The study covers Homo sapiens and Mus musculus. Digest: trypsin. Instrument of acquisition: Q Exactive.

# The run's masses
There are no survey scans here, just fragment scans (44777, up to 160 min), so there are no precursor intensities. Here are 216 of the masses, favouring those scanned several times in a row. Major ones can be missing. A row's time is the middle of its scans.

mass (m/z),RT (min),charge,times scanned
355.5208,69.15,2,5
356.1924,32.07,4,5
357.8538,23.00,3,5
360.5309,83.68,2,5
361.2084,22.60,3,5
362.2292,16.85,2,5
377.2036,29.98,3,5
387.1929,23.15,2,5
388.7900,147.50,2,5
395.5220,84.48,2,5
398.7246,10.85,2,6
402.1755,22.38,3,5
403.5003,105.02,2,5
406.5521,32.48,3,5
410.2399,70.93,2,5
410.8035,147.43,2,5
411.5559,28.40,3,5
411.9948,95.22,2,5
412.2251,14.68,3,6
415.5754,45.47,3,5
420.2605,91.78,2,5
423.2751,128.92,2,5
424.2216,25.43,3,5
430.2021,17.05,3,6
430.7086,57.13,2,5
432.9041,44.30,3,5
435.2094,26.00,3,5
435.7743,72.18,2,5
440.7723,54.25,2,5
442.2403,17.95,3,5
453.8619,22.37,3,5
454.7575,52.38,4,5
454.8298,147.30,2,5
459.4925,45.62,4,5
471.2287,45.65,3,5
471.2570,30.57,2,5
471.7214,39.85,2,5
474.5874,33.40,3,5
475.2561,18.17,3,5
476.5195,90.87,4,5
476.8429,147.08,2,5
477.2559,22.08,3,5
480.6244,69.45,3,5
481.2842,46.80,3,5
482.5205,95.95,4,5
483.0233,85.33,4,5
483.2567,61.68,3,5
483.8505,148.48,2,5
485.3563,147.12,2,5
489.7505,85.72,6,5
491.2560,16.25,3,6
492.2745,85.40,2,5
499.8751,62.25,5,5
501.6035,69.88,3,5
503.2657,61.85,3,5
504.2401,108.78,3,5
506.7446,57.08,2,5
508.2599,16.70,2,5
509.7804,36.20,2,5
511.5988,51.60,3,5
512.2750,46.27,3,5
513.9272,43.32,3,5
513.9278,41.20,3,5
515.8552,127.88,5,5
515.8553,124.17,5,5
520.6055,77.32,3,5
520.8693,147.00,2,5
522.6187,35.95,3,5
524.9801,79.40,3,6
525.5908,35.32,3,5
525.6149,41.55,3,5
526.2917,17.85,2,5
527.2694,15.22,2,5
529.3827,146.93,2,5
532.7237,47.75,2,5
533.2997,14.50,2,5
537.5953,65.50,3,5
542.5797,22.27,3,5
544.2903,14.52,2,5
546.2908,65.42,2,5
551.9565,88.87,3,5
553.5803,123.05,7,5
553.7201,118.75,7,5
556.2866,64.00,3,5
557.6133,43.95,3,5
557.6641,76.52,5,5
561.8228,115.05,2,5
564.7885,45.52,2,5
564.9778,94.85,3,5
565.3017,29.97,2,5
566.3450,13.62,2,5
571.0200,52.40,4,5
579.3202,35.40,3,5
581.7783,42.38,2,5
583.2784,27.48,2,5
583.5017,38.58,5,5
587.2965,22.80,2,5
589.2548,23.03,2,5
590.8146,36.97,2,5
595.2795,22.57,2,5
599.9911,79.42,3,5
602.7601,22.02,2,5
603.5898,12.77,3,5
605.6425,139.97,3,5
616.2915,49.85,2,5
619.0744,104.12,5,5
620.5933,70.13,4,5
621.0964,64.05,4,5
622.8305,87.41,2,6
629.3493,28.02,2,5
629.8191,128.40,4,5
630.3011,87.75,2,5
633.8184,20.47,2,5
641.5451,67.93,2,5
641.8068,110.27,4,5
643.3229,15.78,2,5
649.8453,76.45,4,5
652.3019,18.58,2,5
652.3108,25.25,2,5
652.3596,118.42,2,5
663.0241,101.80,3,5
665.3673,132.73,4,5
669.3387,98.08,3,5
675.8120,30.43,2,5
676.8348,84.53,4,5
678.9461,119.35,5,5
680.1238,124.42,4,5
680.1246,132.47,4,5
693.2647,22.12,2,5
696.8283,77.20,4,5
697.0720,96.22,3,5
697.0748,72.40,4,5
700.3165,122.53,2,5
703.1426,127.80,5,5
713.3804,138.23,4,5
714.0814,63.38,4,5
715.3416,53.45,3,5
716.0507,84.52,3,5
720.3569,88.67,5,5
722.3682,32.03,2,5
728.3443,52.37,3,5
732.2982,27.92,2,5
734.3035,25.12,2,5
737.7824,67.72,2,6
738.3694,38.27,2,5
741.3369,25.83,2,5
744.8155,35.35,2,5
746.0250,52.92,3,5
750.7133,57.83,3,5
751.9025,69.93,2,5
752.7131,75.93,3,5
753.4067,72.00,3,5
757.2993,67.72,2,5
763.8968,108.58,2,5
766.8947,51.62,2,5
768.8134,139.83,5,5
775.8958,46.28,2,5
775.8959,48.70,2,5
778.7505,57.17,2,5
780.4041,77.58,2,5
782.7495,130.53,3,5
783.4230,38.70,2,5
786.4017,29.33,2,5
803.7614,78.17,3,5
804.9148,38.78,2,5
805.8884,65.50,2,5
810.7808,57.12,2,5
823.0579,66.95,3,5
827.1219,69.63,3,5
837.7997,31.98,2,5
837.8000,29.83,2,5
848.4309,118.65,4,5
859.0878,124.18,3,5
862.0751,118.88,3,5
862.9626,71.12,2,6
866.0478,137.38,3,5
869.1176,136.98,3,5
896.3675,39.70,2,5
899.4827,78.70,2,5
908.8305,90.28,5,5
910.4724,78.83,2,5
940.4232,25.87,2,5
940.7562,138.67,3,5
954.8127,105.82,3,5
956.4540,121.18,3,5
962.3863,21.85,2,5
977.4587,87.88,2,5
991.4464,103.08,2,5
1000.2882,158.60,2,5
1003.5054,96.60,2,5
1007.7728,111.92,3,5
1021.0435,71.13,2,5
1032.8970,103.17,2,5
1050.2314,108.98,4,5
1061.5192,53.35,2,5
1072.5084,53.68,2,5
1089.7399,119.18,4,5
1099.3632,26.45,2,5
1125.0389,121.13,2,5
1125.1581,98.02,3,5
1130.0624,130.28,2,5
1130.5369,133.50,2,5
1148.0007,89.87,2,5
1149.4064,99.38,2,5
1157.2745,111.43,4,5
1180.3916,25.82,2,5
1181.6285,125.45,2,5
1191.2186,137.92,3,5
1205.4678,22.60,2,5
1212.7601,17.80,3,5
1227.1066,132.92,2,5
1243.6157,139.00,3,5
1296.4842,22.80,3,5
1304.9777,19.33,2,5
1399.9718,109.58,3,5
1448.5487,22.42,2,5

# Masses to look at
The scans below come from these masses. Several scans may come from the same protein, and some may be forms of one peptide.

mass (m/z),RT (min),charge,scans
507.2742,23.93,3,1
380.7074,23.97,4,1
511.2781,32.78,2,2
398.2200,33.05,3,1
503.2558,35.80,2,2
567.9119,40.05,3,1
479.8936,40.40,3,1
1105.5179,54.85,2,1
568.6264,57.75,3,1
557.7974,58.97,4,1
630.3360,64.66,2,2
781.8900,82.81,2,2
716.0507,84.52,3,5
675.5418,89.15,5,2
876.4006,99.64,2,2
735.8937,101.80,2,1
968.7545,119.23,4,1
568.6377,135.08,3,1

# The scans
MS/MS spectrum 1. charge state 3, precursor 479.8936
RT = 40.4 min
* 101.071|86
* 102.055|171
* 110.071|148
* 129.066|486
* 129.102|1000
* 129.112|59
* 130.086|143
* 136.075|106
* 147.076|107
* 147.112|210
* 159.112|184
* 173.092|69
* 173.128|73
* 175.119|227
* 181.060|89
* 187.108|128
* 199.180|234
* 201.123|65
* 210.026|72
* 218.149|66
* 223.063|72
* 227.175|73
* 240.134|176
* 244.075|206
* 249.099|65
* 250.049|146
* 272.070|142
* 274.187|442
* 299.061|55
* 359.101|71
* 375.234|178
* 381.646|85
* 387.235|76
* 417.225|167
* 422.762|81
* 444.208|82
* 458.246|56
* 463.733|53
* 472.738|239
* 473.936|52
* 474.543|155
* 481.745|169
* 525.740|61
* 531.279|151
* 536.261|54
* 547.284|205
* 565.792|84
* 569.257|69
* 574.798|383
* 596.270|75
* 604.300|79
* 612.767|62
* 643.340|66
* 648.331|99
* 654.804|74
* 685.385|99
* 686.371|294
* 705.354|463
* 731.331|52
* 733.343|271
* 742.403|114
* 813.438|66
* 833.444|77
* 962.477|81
Identified fragments: y1 at 175.12, y3 at 375.23, y5 at 547.28, y6 at 648.33, y7 at 705.35, y8 at 833.44, y8++ at 417.23, y9 at 962.48, y9++ at 481.75, y10++ at 531.28, y11++ at 574.80, y12++ at 654.80, y9-H2O++ at 472.74, y11-H2O++ at 565.79, b2-H2O at 272.07, b3-H2O at 359.10, a1 at 102.06, immonium R at 129.11
Matches: {"EC[+57.0215]SVEKGTGDSLR": "99%"}
Source protein: Serine/arginine-rich splicing factor 11 (SRSF11, Q05519, Homo sapiens)

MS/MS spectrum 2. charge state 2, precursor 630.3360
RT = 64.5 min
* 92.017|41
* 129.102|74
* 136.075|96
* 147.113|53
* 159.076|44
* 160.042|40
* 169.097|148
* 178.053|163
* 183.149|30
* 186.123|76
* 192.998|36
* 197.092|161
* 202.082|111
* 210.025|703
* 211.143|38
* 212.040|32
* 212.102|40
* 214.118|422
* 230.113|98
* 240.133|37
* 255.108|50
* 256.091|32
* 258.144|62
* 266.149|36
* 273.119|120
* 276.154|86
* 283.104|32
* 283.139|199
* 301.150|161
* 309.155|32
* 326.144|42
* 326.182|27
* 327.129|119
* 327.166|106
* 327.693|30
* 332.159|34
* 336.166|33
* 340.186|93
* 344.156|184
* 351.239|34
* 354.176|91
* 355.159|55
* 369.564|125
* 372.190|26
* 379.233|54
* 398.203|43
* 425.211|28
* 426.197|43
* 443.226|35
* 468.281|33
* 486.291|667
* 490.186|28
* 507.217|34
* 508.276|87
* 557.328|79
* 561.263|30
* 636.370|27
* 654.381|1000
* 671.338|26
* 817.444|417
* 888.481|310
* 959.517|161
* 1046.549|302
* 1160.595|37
Identified fragments: nothing assigned
Matches: no reliable match

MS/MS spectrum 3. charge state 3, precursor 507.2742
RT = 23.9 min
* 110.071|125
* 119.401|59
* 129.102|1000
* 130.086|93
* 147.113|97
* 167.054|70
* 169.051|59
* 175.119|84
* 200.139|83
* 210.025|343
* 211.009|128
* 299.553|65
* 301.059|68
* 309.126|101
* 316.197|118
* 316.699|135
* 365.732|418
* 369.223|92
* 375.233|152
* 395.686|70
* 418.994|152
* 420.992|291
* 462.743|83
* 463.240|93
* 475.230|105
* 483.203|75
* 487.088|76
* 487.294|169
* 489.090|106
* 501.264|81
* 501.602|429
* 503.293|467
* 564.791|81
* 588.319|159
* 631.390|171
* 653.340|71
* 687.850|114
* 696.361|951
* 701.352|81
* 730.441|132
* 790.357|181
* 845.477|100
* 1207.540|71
Identified fragments: y1 at 175.12, y3 at 375.23, y4 at 503.29, y5 at 631.39, y5++ at 316.20, y6++ at 365.73, y7 at 845.48, y8++ at 487.29, y10++ at 588.32, y12++ at 696.36, b7 at 790.36, b7++ at 395.69, y12-NH3++ at 687.85, prec-H2O+++ at 501.26, prec-NH3+++ at 501.60
Matches: {"KSESDKDVKQVTR": "99%"}
Source protein: Serine/arginine-rich splicing factor 11 (SRSF11, Q05519, Homo sapiens)

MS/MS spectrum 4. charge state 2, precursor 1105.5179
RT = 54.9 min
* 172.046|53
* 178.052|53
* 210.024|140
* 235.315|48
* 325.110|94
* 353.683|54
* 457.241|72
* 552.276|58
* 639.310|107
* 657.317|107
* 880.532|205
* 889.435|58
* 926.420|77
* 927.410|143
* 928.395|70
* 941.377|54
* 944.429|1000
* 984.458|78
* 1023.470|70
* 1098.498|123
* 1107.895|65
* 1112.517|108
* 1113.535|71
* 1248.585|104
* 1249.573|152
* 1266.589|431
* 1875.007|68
Identified fragments: y9 at 944.43, y11 at 1112.52, b5 at 457.24, b7 at 657.32, b10 at 984.46, b11 at 1098.50, b13 at 1266.59, y9-H2O at 926.42, b7-H2O at 639.31, b13-H2O at 1248.59, b13-NH3 at 1249.57, b21-NH3++ at 1023.47, int. PPTQQ at 552.28
Matches: {"EAKAGEAPTENPAPPTQQSSAE": "60%"}
Source protein: Y-box-binding protein 3 (YBX3, P16989, Homo sapiens), if the peptide is right

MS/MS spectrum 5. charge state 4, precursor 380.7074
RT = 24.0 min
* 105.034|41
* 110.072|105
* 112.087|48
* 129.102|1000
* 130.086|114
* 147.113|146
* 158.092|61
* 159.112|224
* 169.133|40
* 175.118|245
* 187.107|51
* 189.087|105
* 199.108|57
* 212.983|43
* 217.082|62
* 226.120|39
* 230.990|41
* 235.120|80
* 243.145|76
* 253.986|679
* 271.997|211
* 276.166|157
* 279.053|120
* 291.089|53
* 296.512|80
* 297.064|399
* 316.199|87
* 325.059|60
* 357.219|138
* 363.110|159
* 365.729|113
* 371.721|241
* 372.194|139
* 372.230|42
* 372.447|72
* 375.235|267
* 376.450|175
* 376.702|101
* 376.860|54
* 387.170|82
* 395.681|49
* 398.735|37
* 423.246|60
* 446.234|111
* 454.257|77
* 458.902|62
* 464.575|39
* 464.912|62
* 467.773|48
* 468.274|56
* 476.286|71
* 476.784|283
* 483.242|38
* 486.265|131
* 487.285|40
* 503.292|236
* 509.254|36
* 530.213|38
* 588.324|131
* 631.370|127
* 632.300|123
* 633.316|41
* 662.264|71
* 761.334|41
Same neutral mass as scan 3, in a different charge state and at about the same time. Recurring here: that scan's b7++, y1, y3, y4, y5++, y6++, y8++ and y10++.
Identified fragments: y1 at 175.12, y2 at 276.17, y3 at 375.24, y4 at 503.29, y5++ at 316.20, y6++ at 365.73, y7++ at 423.25, y8++ at 487.29, y10++ at 588.32, y12+++ at 464.58, b7++ at 395.68, b9++ at 509.25, y1-NH3 at 158.09, y3-H2O at 357.22, y4-NH3 at 486.27, y4-H2O++ at 243.15, b2-NH3 at 199.11, b5-NH3 at 530.21, b7-NH3++ at 387.17, prec-NH3++++ at 376.45, immonium R-NH3 at 112.09, prec-NH3++++ isotope at 376.70, y12+++ isotope at 464.91
Matches: {"KSESDKDVKQVTR": "99%"}
Source protein: Serine/arginine-rich splicing factor 11 (SRSF11, Q05519, Homo sapiens)

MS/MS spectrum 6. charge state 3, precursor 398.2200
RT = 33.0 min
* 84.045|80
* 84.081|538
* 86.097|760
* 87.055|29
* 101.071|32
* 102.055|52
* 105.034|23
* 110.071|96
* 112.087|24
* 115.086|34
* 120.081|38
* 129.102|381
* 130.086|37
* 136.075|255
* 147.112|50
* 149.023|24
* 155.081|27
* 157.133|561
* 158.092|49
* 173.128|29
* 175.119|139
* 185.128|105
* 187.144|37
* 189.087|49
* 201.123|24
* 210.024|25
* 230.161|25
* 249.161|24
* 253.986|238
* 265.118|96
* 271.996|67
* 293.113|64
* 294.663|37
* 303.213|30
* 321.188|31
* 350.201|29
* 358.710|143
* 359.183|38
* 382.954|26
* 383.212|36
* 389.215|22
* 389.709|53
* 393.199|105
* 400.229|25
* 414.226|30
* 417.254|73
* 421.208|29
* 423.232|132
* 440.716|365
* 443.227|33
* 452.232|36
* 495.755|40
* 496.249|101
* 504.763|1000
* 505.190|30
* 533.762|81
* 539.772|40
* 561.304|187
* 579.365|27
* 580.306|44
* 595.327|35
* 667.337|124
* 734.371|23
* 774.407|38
Identified fragments: y1 at 147.11, y2 at 303.21, y3++ at 230.16, y6++ at 358.71, y7++ at 423.23, y8++ at 504.76, y9++ at 561.30, b2 at 185.13, y1-H2O at 129.10, y1-NH3 at 130.09, y6-NH3++ at 350.20, y7-H2O++ at 414.23, y8-H2O++ at 495.76, y8-NH3++ at 496.25, a2 at 157.13, int. YE-CO at 265.12, int. YE at 293.11, immonium E-H2O at 84.05, immonium K-NH3 at 84.08, immonium L/I at 86.10, immonium E at 102.06, immonium R-NH3 at 112.09, immonium Y at 136.08
Matches: {"ALYEAGERRK": "99%"}
Source protein: Annexin A1 (ANXA1, P04083, Homo sapiens)

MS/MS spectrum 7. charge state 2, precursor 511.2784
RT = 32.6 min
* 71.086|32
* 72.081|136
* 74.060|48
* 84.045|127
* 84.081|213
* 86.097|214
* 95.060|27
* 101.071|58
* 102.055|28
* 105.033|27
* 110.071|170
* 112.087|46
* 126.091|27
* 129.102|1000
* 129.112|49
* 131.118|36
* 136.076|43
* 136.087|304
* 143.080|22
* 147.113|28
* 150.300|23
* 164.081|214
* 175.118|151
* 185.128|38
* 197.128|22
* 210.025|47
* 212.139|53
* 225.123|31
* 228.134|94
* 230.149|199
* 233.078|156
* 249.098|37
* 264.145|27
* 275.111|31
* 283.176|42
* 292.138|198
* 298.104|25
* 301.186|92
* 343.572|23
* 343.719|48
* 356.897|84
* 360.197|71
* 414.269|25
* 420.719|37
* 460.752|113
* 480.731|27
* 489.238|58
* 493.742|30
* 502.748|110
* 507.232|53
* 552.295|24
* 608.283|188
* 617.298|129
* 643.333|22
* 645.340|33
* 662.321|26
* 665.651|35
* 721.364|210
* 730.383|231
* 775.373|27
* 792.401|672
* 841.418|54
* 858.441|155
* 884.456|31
Identified fragments: y1 at 175.12, y4 at 507.23, y5 at 608.28, y6 at 721.36, y7 at 792.40, y8++ at 460.75, b2 at 230.15, b3 at 301.19, b4 at 414.27, y7-NH3 at 775.37, b2-H2O at 212.14, b3-H2O at 283.18, a1 at 74.06, immonium K-NH3 at 84.08, immonium L/I at 86.10, immonium R-NH3 at 112.09, immonium R at 129.11
Matches: {"TKALTNMSR": "99%"}
Source protein: Polymerase delta-interacting protein 3 (POLDIP3, Q9BY77, Homo sapiens)

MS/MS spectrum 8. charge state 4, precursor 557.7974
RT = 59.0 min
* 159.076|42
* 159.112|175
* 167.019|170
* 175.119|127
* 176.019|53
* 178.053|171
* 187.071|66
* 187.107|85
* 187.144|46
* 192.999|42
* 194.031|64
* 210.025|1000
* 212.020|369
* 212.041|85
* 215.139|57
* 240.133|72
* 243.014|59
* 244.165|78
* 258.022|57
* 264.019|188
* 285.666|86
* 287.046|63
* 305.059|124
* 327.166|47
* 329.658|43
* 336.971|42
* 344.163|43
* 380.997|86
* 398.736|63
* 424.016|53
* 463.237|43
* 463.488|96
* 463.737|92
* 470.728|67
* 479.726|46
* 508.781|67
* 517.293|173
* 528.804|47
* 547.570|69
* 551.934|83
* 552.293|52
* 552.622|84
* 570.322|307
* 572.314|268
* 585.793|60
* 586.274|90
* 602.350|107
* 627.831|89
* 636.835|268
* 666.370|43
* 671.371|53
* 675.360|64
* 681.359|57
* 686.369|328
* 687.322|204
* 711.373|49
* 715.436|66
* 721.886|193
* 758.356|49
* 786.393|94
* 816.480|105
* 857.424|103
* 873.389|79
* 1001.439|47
Identified fragments: y1 at 175.12, y9++ at 528.80, y10++ at 572.31, y11++ at 636.84, y12++ at 686.37, y13++ at 721.89, y15+++ at 552.62, y18+++ at 681.36, b2 at 187.11, b6 at 687.32, b6++ at 344.16, b7 at 786.39, b8 at 857.42, y11-H2O++ at 627.83, a2 at 159.11
Matches: {"SVEKENVAVESEKNLGPSRR": "90%"}
Source protein: Coiled-coil domain-containing protein 9 (CCDC9, Q9Y3X0, Homo sapiens)
Probably mixed in: RWDQTADQTPGATPK [z=3] - y2 at 244.17, y6 at 570.32, b4 at 586.27, y7 at 671.37, b6 at 758.36, b8 at 1001.44

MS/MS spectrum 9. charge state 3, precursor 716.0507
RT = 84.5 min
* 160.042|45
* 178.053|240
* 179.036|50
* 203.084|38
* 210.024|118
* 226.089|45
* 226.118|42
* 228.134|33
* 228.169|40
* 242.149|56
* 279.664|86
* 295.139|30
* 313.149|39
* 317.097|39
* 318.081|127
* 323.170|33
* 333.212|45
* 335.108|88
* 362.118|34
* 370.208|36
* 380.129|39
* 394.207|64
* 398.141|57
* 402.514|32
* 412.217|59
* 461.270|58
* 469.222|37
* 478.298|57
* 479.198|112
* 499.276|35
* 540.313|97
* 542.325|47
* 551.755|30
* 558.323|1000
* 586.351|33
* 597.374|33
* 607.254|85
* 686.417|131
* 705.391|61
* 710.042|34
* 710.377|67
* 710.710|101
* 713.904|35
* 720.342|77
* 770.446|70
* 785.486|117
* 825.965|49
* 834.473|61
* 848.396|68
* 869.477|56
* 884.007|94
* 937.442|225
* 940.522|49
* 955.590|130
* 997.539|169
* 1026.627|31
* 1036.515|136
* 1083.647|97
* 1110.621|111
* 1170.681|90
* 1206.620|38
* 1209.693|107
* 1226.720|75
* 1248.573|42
Identified fragments: y7 at 848.40, b9 at 1083.65, b9++ at 542.33, b10 at 1170.68, prec-H2O+++ at 710.04, prec-NH3+++ at 710.38, prec-NH3+++ isotope at 710.71
Matches: {"IERVKVKTESQDPTSSWR": "60%"}
Source protein: Bridge-like lipid transfer protein family member 1 (BLTP1, Q2LD37, Homo sapiens), if the peptide is right

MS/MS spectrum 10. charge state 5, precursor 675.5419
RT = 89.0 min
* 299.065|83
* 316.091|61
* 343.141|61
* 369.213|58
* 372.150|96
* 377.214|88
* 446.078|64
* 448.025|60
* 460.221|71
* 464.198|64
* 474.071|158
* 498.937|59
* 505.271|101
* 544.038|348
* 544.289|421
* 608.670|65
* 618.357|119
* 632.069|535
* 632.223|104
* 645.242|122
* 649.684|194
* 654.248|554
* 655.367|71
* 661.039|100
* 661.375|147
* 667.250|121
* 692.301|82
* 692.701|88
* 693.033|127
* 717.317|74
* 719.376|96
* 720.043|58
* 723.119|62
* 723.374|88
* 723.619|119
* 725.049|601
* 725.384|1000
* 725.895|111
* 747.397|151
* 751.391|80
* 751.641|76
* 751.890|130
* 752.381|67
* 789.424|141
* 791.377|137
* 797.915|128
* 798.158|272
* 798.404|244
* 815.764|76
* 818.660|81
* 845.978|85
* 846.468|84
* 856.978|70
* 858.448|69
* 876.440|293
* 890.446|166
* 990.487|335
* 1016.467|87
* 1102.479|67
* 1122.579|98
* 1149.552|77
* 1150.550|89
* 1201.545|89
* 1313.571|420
Identified fragments: y6 at 789.42, y12++ at 725.38, y17+++ at 649.68, y18+++ at 692.70, y19+++ at 725.05, b4 at 372.15, b11 at 1102.48, b12 at 1201.55, b23-NH3++ at 1149.55, y18+++ isotope at 693.03
Matches: {"NAGEIGEMKDGVPEGAQLQGPVHRNPTYRPR": "90%"}
Source protein: a variant or close relative of Y-box-binding protein 3 (YBX3, P16989, Homo sapiens)

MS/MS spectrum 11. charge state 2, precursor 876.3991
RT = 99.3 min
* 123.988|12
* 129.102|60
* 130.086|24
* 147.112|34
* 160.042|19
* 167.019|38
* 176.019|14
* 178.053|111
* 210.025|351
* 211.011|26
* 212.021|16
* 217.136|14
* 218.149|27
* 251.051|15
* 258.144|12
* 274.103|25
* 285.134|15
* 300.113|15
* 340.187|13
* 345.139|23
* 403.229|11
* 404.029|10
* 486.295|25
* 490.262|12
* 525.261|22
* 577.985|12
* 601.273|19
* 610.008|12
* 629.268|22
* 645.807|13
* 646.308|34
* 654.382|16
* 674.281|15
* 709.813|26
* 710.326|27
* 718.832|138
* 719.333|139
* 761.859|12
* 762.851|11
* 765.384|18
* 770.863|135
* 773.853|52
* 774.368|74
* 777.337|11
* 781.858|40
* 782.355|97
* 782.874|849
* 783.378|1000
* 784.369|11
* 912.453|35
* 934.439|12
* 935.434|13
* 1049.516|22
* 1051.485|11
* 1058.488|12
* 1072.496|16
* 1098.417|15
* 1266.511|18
Identified fragments: nothing assigned
Matches: unknown

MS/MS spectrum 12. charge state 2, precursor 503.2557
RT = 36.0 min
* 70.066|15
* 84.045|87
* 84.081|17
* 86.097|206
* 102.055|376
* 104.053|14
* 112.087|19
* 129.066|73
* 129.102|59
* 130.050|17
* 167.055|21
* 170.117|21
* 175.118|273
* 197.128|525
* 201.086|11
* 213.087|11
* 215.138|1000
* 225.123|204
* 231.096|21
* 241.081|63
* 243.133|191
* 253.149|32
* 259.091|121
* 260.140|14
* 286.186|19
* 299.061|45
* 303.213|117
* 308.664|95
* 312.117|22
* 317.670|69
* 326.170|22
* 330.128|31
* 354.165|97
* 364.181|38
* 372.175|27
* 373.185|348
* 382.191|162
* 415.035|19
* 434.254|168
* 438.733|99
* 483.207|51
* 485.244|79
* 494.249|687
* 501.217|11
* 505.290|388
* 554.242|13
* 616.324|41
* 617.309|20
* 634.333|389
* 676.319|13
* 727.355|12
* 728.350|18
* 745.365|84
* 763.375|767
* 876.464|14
Identified fragments: y1 at 175.12, y2 at 303.21, y3 at 434.25, y4 at 505.29, y4++ at 253.15, y5 at 634.33, y5++ at 317.67, y6 at 763.38, y6++ at 382.19, y7 at 876.46, y7++ at 438.73, b2 at 243.13, b3 at 372.18, b4 at 501.22, y2-NH3 at 286.19, y5-H2O at 616.32, y5-NH3 at 617.31, y5-H2O++ at 308.66, y6-H2O at 745.37, y6-H2O++ at 373.19, b2-H2O at 225.12, b3-H2O at 354.17, b4-H2O at 483.21, b5-H2O at 554.24, a1 at 102.06, a2 at 215.14, prec-H2O++ at 494.25, int. EA at 201.09, int. EE-CO at 231.10, int. EE-H2O at 241.08, int. EE at 259.09, int. MK at 260.14, int. EEA-H2O at 312.12, int. EEA at 330.13, immonium E-H2O at 84.05, immonium K-NH3 at 84.08, immonium L/I at 86.10, immonium M at 104.05, immonium R-NH3 at 112.09
Matches: {"EIEEAMKR": "99%"}
Source protein: Serine/arginine-rich splicing factor 11 (SRSF11, Q05519, Homo sapiens)

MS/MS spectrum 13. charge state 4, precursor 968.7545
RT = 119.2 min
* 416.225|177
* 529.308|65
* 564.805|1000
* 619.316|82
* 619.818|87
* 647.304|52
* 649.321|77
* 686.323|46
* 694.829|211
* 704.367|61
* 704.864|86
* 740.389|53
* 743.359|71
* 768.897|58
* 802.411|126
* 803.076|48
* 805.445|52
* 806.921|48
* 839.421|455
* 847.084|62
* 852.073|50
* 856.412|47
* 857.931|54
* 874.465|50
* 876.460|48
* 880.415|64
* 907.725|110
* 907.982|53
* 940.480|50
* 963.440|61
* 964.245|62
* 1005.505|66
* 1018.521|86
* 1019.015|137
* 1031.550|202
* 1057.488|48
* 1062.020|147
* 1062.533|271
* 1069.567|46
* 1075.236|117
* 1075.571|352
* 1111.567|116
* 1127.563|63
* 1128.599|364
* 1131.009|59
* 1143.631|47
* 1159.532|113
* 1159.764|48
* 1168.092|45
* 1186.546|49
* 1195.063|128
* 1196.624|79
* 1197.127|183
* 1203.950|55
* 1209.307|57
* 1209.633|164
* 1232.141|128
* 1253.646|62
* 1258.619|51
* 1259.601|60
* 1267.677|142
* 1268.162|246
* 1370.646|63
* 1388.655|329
Identified fragments: y5 at 529.31, y13++ at 704.86, y14++ at 768.90, y19++ at 1018.52, b14++ at 704.37, b22++ at 1111.57, b24++ at 1232.14, prec-NH3++++ at 964.25, y19++ isotope at 1019.02
Matches: {"AAFRVSSGFNGLLSLLSDLEGSLQEPPLQ[+0.9840]AWGAVSPR picked at isotope +1": "15%", "AAFRVSSGFN[+0.9840]GLLSLLSDLEGSLQEPPLQAWGAVSPR picked at isotope +1": "15%"}
Source protein: WD repeat- and FYVE domain-containing protein 4 (WDFY4, Q6ZS81, Homo sapiens), if the peptide is right

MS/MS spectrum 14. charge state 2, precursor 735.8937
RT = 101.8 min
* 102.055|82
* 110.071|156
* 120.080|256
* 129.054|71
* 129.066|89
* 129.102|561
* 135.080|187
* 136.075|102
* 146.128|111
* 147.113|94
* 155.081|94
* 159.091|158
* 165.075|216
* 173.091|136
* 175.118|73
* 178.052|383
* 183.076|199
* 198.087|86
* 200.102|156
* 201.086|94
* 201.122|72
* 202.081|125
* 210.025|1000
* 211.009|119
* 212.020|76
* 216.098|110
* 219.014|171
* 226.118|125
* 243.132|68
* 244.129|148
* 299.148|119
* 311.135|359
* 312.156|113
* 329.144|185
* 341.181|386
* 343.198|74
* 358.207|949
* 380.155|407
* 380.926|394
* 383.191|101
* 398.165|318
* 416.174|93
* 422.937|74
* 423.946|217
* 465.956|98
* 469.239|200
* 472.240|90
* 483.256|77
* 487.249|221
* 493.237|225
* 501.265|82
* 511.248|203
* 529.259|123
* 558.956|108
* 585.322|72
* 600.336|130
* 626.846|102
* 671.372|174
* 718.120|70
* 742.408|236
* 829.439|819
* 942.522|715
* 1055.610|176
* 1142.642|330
Identified fragments: nothing assigned
Matches: unknown

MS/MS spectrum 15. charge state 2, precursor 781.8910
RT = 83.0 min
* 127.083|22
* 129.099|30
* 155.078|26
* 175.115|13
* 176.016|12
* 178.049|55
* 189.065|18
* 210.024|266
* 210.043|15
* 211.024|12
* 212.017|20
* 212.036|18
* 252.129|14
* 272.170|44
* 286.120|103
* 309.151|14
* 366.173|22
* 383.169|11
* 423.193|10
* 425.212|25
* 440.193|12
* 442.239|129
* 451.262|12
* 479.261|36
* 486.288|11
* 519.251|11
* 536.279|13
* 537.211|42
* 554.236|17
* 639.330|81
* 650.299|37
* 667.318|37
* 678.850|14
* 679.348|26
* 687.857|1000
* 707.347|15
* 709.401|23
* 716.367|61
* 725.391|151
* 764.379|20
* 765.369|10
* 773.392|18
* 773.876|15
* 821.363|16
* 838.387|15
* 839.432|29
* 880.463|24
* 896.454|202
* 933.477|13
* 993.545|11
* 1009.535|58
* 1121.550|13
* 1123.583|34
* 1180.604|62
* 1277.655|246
Identified fragments: y9 at 1123.58, y10 at 1180.60, y11 at 1277.66, y11++ at 639.33, y13++ at 716.37, b3 at 286.12, b4 at 383.17, b5 at 440.19
Matches: {"MPGPGC[+57.0215]VFLSQEIK": "85%", "MGPPGC[+57.0215]VFLSQEIK": "5%"}
The peaks leave doubt about the order of one residue pair.
Source protein: Hydroxyacyl-thioester dehydratase type 2 (Rpp14, J3QMX0, Mus musculus)

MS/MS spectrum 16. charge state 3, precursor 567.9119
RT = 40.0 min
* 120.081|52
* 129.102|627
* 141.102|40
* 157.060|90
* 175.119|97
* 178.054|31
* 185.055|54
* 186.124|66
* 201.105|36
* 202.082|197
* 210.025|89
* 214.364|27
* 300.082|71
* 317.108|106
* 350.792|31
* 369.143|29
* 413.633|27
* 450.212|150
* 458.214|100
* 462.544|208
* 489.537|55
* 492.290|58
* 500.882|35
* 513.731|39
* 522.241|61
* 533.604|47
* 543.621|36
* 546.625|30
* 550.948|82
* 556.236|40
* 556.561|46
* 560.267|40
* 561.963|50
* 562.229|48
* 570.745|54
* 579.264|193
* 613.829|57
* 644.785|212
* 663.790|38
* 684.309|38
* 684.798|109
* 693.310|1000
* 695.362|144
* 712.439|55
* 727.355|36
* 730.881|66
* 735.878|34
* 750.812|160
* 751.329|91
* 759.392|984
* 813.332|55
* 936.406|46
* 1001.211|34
Identified fragments: y1 at 175.12, y4 at 450.21, y8++ at 458.21, y9++ at 522.24, y10++ at 579.26, y11++ at 644.79, y12++ at 693.31, y12+++ at 462.54, y13+++ at 500.88, b2 at 202.08, b3 at 317.11, y9-NH3++ at 513.73, y10-NH3++ at 570.75, y12-H2O++ at 684.31, y12-NH3++ at 684.80, b2-NH3 at 185.06, b3-NH3 at 300.08, prec-NH3+++ at 562.23
Matches: {"SNDPMNQGRHDSMGR": "99%"}
Source protein: Spermatogenesis-associated serine-rich protein 2 (SPATS2, Q86XZ4, Homo sapiens)

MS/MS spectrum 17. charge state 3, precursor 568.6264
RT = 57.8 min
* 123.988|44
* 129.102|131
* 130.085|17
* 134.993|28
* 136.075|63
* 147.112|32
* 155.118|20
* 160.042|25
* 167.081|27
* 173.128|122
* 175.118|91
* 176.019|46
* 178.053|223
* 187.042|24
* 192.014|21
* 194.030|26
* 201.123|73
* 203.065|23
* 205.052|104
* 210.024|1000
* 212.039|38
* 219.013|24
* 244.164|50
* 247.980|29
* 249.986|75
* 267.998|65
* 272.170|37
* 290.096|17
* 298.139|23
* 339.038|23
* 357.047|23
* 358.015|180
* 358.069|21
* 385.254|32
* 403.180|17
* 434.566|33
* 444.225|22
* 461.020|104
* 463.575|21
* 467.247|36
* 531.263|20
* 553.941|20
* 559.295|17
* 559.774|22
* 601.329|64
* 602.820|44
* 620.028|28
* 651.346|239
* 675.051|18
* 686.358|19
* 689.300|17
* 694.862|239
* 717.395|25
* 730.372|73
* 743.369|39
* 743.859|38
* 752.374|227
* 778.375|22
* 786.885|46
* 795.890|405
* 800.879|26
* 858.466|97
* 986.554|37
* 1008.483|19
Identified fragments: y1 at 175.12, y2 at 272.17, y3 at 385.25, y5 at 601.33, y6 at 730.37, y7 at 858.47, y8 at 986.55, y10++ at 602.82, y11++ at 651.35, y12++ at 694.86, y12+++ at 463.58, y13++ at 752.37, y14++ at 795.89, b2 at 201.12, b4 at 403.18, y13-H2O++ at 743.37, y13-NH3++ at 743.86, y14-H2O++ at 786.89, b3-H2O at 298.14, a2 at 173.13, int. SD at 203.07, int. SDS at 290.10, int. PSMK at 444.23
Matches: {"LSDSPSMKKESELPR": "99%"}
Source protein: Polymerase delta-interacting protein 3 (POLDIP3, Q9BY77, Homo sapiens)

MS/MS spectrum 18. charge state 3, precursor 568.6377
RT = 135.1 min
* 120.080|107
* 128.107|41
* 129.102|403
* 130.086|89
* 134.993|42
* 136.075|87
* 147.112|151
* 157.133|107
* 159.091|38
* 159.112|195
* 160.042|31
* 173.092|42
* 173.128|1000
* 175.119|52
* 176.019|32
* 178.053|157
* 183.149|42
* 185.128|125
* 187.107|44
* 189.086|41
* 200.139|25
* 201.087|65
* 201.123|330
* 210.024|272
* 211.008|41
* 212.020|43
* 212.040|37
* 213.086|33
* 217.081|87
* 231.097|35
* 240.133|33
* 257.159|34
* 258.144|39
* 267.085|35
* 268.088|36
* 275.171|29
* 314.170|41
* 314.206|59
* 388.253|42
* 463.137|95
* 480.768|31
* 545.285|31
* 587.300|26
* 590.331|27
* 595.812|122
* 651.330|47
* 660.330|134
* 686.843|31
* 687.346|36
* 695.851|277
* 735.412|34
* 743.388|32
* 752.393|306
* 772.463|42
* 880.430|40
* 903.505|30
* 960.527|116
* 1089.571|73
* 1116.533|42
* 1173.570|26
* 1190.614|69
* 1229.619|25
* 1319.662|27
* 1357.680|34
Identified fragments: y1 at 147.11, y2 at 275.17, y3 at 388.25, y6 at 772.46, y7 at 903.51, y8 at 960.53, y8++ at 480.77, y9 at 1089.57, y9++ at 545.29, y10 at 1190.61, y10++ at 595.81, y11 at 1319.66, y11++ at 660.33, y12++ at 695.85, y13++ at 752.39, b2 at 201.12, b3 at 314.21, y1-H2O at 129.10, y1-NH3 at 130.09, y2-H2O at 257.16, y2-NH3 at 258.14, y10-NH3++ at 587.30, y11-H2O++ at 651.33, y12-H2O++ at 686.84, y12-NH3++ at 687.35, y13-H2O++ at 743.39, a2 at 173.13, int. LA-CO at 157.13, int. AE-CO at 173.09, int. LA at 185.13, int. AE at 201.09, int. ET-H2O at 213.09, int. ET at 231.10, int. LAE at 314.17
Matches: {"SILAETEGMLRDLQK": "99%"}
Source protein: Ribosome-binding protein 1 (RRBP1, Q9P2E9, Homo sapiens)

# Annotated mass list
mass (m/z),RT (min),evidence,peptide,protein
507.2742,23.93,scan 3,KSESDKDVKQVTR,SRSF11
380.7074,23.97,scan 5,KSESDKDVKQVTR,SRSF11
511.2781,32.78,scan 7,TKALTNMSR,POLDIP3
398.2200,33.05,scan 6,ALYEAGERRK,ANXA1
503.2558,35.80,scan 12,EIEEAMKR,SRSF11
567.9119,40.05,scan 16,SNDPMNQGRHDSMGR,SPATS2
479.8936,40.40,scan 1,EC[+57.0215]SVEKGTGDSLR,SRSF11
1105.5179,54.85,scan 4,EAKAGEAPTENPAPPTQQSSAE (uncertain),"YBX3, if the peptide is right"
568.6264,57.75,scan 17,LSDSPSMKKESELPR,POLDIP3
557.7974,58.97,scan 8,SVEKENVAVESEKNLGPSRR,CCDC9
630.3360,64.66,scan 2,not assigned,-
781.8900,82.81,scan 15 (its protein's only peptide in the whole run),MPGPGC[+57.0215]VFLSQEIK,Rpp14 (rests on one peptide)
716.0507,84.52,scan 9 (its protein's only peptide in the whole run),IERVKVKTESQDPTSSWR (uncertain),"BLTP1, if the peptide is right (rests on one peptide)"
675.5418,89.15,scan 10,NAGEIGEMKDGVPEGAQLQGPVHRNPTYRPR,a variant or close relative of YBX3
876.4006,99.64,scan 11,not assigned,-
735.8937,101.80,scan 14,not assigned,-
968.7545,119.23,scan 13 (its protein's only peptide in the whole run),AAFRVSSGFNGLLSLLSDLEGSLQEPPLQ[+0.9840]AWGAVSPR picked at isotope +1 (only a guess),"WDFY4, if the peptide is right (rests on one peptide)"
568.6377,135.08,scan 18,SILAETEGMLRDLQK,RRBP1

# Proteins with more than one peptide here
- Scans 1, 3, 5 and 12: 3 peptides of Serine/arginine-rich splicing factor 11 (SRSF11, Q05519, Homo sapiens). These scans cover residues 218-225, 411-423 and 454-466 of its 484 residues.
- Scans 7 and 17: 2 peptides of Polymerase delta-interacting protein 3 (POLDIP3, Q9BY77, Homo sapiens). These scans cover residues 247-255 and 365-379 of its 421 residues.